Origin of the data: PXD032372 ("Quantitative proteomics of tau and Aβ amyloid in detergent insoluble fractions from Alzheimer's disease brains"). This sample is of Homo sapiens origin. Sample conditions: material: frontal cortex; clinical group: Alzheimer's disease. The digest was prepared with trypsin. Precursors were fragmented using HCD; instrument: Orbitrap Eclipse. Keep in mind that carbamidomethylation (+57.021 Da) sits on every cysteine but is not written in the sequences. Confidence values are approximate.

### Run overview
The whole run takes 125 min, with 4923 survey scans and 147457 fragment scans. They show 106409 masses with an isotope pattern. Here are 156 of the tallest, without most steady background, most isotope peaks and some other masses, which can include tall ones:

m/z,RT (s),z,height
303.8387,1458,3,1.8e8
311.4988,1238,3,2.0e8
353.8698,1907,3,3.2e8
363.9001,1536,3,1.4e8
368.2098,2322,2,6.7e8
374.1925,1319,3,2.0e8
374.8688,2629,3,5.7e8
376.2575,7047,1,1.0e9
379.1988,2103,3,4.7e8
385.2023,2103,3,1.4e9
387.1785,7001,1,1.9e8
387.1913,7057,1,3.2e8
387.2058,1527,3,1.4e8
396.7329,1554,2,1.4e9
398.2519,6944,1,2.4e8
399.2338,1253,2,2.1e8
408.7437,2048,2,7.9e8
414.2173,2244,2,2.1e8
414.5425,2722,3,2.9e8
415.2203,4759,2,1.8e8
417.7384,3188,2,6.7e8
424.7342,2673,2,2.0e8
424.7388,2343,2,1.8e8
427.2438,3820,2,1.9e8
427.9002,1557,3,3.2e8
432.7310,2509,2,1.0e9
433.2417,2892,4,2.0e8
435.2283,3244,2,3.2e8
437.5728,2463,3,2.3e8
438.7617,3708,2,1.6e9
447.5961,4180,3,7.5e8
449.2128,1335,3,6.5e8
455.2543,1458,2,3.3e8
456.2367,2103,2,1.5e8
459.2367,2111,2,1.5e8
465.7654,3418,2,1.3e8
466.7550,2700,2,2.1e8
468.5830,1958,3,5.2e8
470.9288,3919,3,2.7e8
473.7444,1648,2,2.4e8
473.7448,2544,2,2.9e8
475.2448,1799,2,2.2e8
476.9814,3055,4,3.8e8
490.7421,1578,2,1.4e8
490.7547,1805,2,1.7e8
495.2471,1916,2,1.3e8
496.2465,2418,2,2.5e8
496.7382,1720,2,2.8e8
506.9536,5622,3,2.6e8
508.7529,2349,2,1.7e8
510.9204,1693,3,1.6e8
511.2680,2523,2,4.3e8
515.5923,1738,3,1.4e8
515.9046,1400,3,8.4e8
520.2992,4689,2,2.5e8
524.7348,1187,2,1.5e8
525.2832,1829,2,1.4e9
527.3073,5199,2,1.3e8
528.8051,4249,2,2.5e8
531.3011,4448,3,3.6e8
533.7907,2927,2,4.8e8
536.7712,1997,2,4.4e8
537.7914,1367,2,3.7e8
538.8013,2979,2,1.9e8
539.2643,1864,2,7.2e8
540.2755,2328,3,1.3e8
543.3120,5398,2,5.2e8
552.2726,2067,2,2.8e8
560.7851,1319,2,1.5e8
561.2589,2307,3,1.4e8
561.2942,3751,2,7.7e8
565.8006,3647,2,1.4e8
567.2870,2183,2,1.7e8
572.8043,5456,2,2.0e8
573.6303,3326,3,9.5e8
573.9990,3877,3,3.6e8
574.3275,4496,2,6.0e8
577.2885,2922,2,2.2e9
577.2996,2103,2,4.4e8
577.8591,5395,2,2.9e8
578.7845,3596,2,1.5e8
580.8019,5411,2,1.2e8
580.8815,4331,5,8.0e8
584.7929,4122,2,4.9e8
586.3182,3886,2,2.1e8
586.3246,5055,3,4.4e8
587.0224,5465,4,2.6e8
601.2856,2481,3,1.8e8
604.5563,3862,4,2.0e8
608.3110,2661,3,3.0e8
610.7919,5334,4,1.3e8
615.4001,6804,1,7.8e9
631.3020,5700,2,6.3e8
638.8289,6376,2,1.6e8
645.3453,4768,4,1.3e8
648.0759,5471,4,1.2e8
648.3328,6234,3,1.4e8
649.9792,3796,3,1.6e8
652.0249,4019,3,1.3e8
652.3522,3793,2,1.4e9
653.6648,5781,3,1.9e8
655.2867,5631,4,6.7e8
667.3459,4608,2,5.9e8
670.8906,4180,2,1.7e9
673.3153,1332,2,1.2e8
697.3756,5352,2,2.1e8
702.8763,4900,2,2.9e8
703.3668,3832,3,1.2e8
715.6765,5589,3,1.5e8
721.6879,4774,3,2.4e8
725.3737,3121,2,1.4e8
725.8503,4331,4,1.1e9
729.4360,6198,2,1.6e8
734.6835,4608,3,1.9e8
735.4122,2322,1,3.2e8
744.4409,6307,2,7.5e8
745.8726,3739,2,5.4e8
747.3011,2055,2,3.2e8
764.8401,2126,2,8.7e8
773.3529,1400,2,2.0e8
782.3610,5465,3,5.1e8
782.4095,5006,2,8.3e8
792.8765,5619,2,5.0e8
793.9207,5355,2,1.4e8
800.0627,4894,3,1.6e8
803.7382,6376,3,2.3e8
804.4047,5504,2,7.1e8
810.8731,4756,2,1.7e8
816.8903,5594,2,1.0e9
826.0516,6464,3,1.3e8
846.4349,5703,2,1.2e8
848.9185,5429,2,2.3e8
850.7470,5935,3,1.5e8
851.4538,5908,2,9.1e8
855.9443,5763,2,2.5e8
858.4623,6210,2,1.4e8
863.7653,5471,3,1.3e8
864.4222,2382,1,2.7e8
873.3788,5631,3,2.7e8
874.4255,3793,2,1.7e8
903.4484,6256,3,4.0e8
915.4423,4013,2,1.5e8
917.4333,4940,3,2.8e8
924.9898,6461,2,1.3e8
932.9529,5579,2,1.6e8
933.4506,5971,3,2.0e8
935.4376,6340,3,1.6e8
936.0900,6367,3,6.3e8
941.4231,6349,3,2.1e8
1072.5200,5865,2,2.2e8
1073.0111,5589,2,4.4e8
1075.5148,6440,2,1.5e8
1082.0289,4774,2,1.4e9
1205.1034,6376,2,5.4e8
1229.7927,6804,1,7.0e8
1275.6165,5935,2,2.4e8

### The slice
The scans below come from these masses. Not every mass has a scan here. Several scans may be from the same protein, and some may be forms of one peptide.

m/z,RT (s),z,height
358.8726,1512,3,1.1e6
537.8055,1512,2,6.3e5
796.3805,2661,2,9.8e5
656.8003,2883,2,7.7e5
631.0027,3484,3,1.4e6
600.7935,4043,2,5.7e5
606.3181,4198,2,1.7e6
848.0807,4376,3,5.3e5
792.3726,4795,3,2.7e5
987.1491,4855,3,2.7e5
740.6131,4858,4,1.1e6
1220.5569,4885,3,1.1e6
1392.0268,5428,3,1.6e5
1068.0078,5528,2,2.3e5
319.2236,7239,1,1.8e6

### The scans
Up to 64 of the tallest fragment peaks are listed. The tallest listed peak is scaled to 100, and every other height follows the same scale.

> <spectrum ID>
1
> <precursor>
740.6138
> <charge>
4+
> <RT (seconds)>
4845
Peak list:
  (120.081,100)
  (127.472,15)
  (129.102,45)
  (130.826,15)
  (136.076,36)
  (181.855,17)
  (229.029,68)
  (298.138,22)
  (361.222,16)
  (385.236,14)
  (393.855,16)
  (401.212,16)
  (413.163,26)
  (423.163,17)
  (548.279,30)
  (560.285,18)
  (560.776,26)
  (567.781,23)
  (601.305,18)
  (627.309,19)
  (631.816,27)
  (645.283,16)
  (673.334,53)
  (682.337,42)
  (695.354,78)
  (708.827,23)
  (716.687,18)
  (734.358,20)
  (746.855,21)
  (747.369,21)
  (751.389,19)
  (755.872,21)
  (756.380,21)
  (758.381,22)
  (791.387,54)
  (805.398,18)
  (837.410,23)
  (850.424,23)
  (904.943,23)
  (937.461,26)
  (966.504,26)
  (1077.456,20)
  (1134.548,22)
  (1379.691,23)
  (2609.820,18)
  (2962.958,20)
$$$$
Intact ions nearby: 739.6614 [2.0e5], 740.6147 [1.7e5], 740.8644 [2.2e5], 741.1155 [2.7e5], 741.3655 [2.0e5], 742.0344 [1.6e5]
Interpreted peaks:
401.212	y3 +PER
548.279	y4 +F
695.354	y5 +F
966.504	y8 +GTI
837.410	b8
1134.548	b11 +PSL
567.781	b11++
631.816	b12++ +Q
682.337	b13++ +T
755.872	b14++ +F
791.387	b15++ +A
560.285	b16+++ +P
904.943	y16-NH3++
673.334	b13-H2O++
746.855	b14-H2O++
747.369	b14-NH3++
298.138	internal-APE
413.163	internal-PEAD
120.081	imm F
756.380	b14++ isotope
Possible sequences:
1. RPSGSQHSPSLQTFAPEADGTIFFPER	probable, 90%
Source protein: Rho GTPase-activating protein 39 (ARHGAP39, Q9C0H5)

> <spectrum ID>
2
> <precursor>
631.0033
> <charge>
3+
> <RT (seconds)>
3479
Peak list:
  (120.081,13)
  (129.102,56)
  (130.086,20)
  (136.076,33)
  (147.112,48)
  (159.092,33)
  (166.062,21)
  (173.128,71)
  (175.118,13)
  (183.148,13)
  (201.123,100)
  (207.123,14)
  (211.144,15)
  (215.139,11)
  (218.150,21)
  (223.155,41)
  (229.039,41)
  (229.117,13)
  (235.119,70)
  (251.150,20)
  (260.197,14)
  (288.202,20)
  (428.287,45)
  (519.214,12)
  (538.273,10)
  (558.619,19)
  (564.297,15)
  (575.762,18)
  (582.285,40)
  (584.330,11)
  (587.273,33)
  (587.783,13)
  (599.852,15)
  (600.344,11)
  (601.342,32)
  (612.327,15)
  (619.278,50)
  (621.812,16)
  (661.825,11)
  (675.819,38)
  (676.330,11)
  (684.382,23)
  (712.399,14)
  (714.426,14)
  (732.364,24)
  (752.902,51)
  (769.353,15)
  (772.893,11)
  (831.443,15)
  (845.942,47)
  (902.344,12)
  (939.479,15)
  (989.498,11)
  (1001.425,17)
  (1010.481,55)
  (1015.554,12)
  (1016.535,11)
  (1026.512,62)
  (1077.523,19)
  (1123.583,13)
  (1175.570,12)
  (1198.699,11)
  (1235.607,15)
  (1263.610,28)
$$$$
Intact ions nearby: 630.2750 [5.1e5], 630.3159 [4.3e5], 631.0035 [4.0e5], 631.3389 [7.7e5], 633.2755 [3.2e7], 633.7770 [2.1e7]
Interpreted peaks:
147.112	y1 +K
218.150	y2 +A
428.287	y4 +PL
684.382	y12++
752.902	y13++ +H
845.942	y14++ +W
564.297	y14+++
201.123	b2 +TV
619.278	b10++
675.819	b11++ +I
732.364	b12++ +I
129.102	y1-H2O
130.086	y1-NH3
173.128	a2
159.092	imm W
Possible sequences:
1. TVWHRPQGCDIIPLAK	secure, 99%
Source protein: Rho GTPase-activating protein 39 (ARHGAP39, Q9C0H5)

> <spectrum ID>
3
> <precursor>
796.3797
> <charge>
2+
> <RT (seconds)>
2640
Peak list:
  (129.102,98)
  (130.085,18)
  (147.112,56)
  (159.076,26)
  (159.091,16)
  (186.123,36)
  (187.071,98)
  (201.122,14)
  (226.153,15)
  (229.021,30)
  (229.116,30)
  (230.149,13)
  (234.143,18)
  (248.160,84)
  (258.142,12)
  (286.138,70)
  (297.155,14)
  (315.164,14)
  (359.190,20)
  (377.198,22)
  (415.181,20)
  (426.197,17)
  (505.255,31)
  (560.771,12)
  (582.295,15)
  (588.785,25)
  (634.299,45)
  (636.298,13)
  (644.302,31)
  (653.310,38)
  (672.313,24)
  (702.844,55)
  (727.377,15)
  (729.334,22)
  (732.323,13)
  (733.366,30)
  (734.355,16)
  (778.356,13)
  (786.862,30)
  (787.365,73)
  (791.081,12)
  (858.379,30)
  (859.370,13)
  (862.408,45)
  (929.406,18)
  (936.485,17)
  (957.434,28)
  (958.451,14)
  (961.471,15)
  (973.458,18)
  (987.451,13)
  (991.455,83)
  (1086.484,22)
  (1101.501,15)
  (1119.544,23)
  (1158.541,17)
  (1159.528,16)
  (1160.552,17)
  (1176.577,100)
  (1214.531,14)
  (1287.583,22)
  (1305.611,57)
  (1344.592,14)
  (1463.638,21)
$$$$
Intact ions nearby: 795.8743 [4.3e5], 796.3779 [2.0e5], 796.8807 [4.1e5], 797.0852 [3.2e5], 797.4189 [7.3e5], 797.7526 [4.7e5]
Interpreted peaks:
147.112	y1 +K
234.143	y2 +S
734.355	y6
1463.638	y13
732.323	y13++
226.153	b2 +KP
987.451	b9
1101.501	b10 +N
1287.583	b11 +W
644.302	b11++
129.102	y1-H2O
130.085	y1-NH3
787.365	p-H2O++
159.091	imm W
Possible sequences:
1. KPSSETDIENWASK	secure, 99%
Source protein: Rho GTPase-activating protein 39 (ARHGAP39, Q9C0H5)

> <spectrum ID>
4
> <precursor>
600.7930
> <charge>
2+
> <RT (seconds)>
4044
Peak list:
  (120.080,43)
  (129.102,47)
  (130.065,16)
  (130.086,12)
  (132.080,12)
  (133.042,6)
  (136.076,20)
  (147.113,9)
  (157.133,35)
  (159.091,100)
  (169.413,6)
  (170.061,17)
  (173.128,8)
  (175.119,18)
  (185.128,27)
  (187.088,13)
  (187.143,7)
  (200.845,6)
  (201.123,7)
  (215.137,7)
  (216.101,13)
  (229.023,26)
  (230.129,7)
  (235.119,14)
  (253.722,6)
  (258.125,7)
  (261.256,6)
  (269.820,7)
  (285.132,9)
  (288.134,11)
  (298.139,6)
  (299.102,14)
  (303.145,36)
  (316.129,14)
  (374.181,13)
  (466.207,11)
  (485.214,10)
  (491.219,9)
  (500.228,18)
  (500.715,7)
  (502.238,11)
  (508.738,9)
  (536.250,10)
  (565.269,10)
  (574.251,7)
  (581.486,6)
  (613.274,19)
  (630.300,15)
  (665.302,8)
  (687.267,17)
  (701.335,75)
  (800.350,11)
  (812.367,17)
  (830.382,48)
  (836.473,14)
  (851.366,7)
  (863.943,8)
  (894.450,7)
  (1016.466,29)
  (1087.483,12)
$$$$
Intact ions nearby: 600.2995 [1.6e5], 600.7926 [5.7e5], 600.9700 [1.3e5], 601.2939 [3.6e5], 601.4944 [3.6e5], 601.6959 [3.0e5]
Interpreted peaks:
303.145	y2 +HF
374.181	y3 +A
502.238	y4 +Q
630.300	y5 +Q
701.335	y6 +A
830.382	y7 +E
1016.466	y8 +W
508.738	y8++
1087.483	y9 +A
185.128	b2 +LA
285.132	y2-H2O
485.214	y4-NH3
613.274	y5-NH3
812.367	y7-H2O
500.228	y8-NH3++
157.133	a2
230.129	internal-AW-CO
258.125	internal-AW
288.134	internal-WE-CO
316.129	internal-WE
120.080	imm F
159.091	imm W
Possible sequences:
1. LAWEAQQAHF	secure, 99%
Source protein: Rho GTPase-activating protein 39 (ARHGAP39, Q9C0H5)

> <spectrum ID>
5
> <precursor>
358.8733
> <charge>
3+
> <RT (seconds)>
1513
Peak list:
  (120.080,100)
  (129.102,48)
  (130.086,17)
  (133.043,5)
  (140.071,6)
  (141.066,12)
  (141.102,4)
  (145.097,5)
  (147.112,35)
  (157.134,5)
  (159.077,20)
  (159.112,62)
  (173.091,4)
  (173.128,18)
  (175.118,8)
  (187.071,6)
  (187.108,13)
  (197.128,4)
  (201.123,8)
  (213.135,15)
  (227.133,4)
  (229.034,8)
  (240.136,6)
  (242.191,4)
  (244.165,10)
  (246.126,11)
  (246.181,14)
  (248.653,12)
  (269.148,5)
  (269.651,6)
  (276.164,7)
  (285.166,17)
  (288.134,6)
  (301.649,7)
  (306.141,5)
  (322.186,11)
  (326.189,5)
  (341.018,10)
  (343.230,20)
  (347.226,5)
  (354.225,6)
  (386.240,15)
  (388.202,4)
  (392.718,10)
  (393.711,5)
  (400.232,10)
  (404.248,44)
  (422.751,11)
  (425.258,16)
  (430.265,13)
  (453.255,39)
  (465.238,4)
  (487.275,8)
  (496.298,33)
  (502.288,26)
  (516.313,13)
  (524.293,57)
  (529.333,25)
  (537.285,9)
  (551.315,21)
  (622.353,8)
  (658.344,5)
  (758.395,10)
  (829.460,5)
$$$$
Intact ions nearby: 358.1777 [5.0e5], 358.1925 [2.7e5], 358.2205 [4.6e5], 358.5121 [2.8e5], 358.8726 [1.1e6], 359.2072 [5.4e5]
Interpreted peaks:
147.112	y1 +K
246.181	y2 +V
347.226	y3 +T
404.248	y4 +G
551.315	y5 +F
276.164	y5++
622.353	y6 +A
502.288	y10++
285.166	b3 +AGR
453.255	b5 +PA
227.133	b5++
524.293	b6 +A
129.102	y1-H2O
130.086	y1-NH3
386.240	y4-H2O
425.258	a5
496.298	a6
141.066	internal-GT-H2O
159.077	internal-GT
173.128	internal-TV-CO
201.123	internal-TV
120.080	imm F
Possible sequences:
1. AGRPAAFGTVK	secure, 99%
Source protein: Rho GTPase-activating protein 39 (ARHGAP39, Q9C0H5)

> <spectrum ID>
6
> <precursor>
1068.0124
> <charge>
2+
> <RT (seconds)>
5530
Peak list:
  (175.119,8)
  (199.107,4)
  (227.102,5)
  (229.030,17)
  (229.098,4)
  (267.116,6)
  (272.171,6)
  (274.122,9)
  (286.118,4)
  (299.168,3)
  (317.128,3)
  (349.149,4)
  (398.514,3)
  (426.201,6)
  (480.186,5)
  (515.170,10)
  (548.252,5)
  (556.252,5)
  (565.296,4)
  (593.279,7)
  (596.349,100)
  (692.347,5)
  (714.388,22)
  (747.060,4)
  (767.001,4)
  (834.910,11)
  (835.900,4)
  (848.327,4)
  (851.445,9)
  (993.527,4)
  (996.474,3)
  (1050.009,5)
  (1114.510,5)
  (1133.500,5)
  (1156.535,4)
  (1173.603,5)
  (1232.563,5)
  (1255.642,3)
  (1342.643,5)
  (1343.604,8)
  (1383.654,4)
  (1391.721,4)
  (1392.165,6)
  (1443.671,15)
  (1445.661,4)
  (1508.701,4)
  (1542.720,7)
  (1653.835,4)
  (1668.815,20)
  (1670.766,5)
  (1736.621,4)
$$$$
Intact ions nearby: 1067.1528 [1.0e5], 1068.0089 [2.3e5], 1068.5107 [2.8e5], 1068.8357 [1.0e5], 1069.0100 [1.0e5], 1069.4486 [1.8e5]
Interpreted peaks:
175.119	y1 +R
596.349	y6
1156.535	y10
1342.643	y12 +GE
1443.671	y13 +T
1542.720	y14 +V
480.186	b4
593.279	b5 +L
692.347	b6 +V
267.116	a2
299.168	internal-ANL
349.149	internal-YAN
Possible sequences:
1. MYANLVTGECVWDPPAGVR	probable, 90%
Source protein: Rho GTPase-activating protein 39 (ARHGAP39, Q9C0H5)

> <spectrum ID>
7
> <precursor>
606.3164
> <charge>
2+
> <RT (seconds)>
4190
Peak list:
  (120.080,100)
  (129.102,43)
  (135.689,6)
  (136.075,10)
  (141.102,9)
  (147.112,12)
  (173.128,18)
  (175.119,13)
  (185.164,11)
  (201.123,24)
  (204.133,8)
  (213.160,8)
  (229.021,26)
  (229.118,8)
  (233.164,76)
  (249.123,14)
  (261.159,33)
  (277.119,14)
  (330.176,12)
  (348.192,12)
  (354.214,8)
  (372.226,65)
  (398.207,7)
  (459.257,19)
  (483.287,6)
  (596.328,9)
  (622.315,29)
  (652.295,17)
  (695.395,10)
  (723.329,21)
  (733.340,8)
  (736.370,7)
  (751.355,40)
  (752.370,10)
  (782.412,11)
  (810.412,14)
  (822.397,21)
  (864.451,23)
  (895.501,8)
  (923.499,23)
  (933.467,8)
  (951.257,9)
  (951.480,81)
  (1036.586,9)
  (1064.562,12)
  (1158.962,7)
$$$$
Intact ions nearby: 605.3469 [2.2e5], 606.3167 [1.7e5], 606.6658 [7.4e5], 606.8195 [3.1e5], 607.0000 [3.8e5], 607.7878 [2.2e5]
Interpreted peaks:
147.112	y1 +K
204.133	y2 +G
372.226	y4 +PA
459.257	y5 +S
622.315	y6 +Y
751.355	y7 +E
864.451	y8 +L
951.480	y9 +S
1064.562	y10 +L
261.159	b2 +FL
348.192	b3 +S
129.102	y1-H2O
354.214	y4-H2O
733.340	y7-H2O
933.467	y9-H2O
330.176	b3-H2O
822.397	b7-H2O
233.164	a2
173.128	internal-LS-CO
201.123	internal-LS
120.080	imm F
136.075	imm Y
Possible sequences:
1. FLSLEYSPAGK	secure, 99%
Source protein: Rho GTPase-activating protein 39 (ARHGAP39, Q9C0H5)

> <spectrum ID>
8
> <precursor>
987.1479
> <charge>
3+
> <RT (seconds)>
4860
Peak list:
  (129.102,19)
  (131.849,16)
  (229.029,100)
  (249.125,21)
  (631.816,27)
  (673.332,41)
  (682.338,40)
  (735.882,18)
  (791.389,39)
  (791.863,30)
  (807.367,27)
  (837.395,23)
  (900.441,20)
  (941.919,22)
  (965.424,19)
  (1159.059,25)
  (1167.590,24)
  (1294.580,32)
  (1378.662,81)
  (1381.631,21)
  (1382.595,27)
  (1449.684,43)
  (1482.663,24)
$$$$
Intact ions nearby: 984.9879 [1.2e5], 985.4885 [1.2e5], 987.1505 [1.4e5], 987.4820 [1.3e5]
The same neutral mass as scan 1, in a different charge state and at about the same time. Shared peaks include that scan's b8, b12++, b13++ and b15++.
Interpreted peaks:
1378.662	y12
837.395	b8
631.816	b12++
682.338	b13++ +T
791.389	b15++ +FA
673.332	b13-H2O++
Possible sequences:
1. RPSGSQHSPSLQTFAPEADGTIFFPER	uncertain, 60%
Source protein: Rho GTPase-activating protein 39 (ARHGAP39, Q9C0H5), if the peptide is right

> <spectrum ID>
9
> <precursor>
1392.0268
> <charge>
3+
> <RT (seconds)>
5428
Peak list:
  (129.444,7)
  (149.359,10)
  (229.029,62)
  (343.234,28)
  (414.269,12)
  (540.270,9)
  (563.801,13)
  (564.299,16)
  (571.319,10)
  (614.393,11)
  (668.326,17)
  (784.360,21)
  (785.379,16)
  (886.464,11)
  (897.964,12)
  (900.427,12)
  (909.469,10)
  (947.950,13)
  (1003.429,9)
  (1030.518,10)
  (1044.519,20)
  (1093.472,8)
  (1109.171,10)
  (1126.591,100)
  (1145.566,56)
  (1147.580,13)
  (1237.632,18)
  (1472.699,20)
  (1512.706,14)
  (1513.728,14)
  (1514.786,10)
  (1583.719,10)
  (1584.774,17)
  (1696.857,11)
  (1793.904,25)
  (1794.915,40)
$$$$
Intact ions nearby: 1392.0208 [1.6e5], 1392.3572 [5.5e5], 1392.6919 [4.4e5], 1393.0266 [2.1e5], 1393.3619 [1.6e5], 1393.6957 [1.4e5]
Interpreted peaks:
343.234	y3 +PVK
414.269	y4 +A
614.393	y6 +SL
1126.591	y11
563.801	y11++
1512.706	y14 +EEQ
1696.857	y16 +LA
1793.904	y17 +P
1794.915	y35++
1044.519	b10
1145.566	b11 +T
1472.699	b14 +PTE
1237.632	y12-NH3
947.950	b19-NH3++
540.270	internal-PLAEE
668.326	internal-PLAEEQ
564.299	y11++ isotope
Possible sequences:
1. KPSLCQATSATPTEGPGDLLVEQPLAEEQPPCGTSLAPVK	probable, 90%
Source protein: Rho GTPase-activating protein 39 (ARHGAP39, Q9C0H5)

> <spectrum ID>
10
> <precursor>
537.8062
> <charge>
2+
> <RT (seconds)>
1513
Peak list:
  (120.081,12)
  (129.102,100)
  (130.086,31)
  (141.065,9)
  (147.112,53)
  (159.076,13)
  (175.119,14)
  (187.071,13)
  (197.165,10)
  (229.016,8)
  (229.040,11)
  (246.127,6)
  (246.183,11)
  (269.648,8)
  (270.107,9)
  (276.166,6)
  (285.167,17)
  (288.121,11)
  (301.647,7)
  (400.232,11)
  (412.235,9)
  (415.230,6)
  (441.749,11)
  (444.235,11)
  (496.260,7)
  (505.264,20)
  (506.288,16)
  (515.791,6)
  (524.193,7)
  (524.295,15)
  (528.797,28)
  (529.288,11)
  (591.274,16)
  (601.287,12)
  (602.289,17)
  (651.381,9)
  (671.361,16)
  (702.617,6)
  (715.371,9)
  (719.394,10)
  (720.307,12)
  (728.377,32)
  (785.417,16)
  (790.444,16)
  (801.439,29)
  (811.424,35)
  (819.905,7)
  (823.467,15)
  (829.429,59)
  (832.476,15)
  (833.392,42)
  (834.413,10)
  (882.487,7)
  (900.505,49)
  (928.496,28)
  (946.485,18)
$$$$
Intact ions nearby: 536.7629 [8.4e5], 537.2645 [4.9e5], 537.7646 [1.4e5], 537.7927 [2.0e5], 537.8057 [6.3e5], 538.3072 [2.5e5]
The same neutral mass as scan 5, at another charge and at about the same time. Recurring here: scan 5's b3, b6, y1, y2 and y5++.
Interpreted peaks:
147.112	y1 +K
246.183	y2 +V
276.166	y5++ +FGT
790.444	y8 +PAA
285.167	b3 +AGR
524.295	b6 +PAA
671.361	b7 +F
728.377	b8 +G
829.429	b9 +T
928.496	b10 +V
129.102	y1-H2O
130.086	y1-NH3
506.288	b6-H2O
811.424	b9-H2O
801.439	a9
900.505	a10
528.797	p-H2O++
529.288	p-NH3++
120.081	imm F
Possible sequences:
1. AGRPAAFGTVK	secure, 99%
Source protein: Rho GTPase-activating protein 39 (ARHGAP39, Q9C0H5)

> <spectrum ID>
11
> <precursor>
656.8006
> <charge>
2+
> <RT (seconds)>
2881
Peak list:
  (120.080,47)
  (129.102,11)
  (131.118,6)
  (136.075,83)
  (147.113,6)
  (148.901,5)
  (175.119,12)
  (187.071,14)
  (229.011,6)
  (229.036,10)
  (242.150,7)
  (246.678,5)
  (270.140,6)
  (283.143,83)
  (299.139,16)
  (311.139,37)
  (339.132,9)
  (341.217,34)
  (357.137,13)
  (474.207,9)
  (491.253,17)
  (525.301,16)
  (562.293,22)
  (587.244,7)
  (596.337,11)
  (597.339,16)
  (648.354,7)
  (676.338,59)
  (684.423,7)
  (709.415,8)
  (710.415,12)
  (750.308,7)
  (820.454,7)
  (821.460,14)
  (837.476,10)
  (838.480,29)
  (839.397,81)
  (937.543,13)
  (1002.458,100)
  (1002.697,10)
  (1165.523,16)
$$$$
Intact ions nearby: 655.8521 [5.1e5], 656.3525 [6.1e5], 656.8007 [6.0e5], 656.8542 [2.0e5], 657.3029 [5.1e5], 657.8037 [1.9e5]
Interpreted peaks:
175.119	y1 +R
491.253	y4 +STQ
562.293	y5 +A
676.338	y6 +N
839.397	y7 +Y
1002.458	y8 +Y
1165.523	y9 +Y
311.139	b2 +FY
474.207	b3 +Y
283.143	a2
120.080	imm F
136.075	imm Y
Possible sequences:
1. FYYYNASTQR	secure, 99%
Source protein: Rho GTPase-activating protein 39 (ARHGAP39, Q9C0H5)
Further peaks fit a co-eluting peptide: ADSTVQLAPSPPK, charge 2, m/z 655.85; its peaks: y1 147.113, b2 187.071, y3 341.217, y5 525.301, y6 596.337, y8 837.476

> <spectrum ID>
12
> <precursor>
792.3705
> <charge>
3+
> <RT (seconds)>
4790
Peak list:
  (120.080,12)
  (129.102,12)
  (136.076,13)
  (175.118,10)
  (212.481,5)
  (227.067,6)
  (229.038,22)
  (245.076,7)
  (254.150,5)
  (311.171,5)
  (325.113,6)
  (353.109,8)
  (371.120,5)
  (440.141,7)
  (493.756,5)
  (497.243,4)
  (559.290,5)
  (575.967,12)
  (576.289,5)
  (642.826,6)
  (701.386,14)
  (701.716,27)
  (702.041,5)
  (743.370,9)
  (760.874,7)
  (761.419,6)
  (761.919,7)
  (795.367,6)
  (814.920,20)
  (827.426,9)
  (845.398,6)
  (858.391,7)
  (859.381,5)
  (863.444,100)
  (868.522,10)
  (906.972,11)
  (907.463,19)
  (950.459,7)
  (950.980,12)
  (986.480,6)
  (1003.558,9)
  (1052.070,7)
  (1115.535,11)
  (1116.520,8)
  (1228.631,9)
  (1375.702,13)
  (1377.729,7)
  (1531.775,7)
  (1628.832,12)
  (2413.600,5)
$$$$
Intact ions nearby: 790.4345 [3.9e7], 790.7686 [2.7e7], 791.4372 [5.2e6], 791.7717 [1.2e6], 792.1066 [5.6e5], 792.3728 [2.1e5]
Interpreted peaks:
175.118	y1 +R
743.370	y5
858.391	y6 +D
986.480	y7 +K
493.756	y7++
1115.535	y8 +E
1228.631	y9 +L
1375.702	y10 +F
1531.775	y12 +GV
1628.832	y13 +P
814.920	y13++
863.444	y14++ +P
906.972	y15++ +S
245.076	b2 +ED
227.067	b2-H2O
371.120	b4-H2O
254.150	internal-PGV
120.080	imm F
136.076	imm Y
Possible sequences:
1. EDSGSSSPPGVFLEKDYEIYR	secure, 99%
Source protein: Rho GTPase-activating protein 39 (ARHGAP39, Q9C0H5)

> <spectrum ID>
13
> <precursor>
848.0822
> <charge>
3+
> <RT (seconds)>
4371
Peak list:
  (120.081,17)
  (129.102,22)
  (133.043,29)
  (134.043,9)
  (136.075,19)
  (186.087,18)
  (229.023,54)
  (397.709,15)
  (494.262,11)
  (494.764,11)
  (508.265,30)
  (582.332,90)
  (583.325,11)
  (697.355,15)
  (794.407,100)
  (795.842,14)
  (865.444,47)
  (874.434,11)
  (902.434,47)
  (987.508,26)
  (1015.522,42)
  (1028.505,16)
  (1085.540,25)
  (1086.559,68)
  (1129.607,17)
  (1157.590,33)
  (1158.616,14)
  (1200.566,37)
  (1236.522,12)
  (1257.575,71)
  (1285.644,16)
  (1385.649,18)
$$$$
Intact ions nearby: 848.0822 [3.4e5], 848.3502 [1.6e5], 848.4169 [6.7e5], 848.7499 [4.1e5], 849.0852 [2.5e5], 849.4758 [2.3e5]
Interpreted peaks:
582.332	y6
697.355	y7 +D
794.407	y8 +P
397.709	y8++
865.444	y9 +A
1028.505	y10 +Y
1085.540	y11 +G
1200.566	y12 +N[+0.9840]
1257.575	y13 +G
1385.649	y14 +Q
902.434	b8
1015.522	b9 +L
508.265	b9++
1086.559	b10 +A
1157.590	b11 +A
1285.644	b12 +Q
874.434	a8
186.087	internal-QG
120.081	imm F
136.075	imm Y
Possible sequences:
1. VADREPSFLAAQGN[+0.9840]GYAPDGPPGVR	probable, 95%
Source protein: Rho GTPase-activating protein 39 (ARHGAP39, Q9C0H5)

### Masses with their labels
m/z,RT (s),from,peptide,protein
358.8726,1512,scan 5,AGRPAAFGTVK,ARHGAP39
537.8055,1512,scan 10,AGRPAAFGTVK,ARHGAP39
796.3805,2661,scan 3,KPSSETDIENWASK,ARHGAP39
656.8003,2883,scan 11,FYYYNASTQR,ARHGAP39
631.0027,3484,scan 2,TVWHRPQGCDIIPLAK,ARHGAP39
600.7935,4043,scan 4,LAWEAQQAHF,ARHGAP39
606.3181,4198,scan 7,FLSLEYSPAGK,ARHGAP39
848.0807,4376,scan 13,VADREPSFLAAQGN[+0.9840]GYAPDGPPGVR,ARHGAP39
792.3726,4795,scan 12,EDSGSSSPPGVFLEKDYEIYR,ARHGAP39
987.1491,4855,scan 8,RPSGSQHSPSLQTFAPEADGTIFFPER (uncertain),"ARHGAP39, if the peptide is right"
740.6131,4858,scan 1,RPSGSQHSPSLQTFAPEADGTIFFPER,ARHGAP39
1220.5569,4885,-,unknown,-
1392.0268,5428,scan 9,KPSLCQATSATPTEGPGDLLVEQPLAEEQPPCGTSLAPVK,ARHGAP39
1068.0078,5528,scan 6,MYANLVTGECVWDPPAGVR,ARHGAP39
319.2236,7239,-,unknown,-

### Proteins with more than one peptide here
- Scans 1, 2, 3, 4, 5, 6, 7, 9, 10, 11, 12 and 13: 11 peptides of Rho GTPase-activating protein 39 (ARHGAP39, Q9C0H5). These scans cover residues 42-60, 80-105, 156-187, 217-241, 244-270, 382-392, 498-537, 559-568 and 687-700 of its 1083 residues. Scan 8 may belong here too.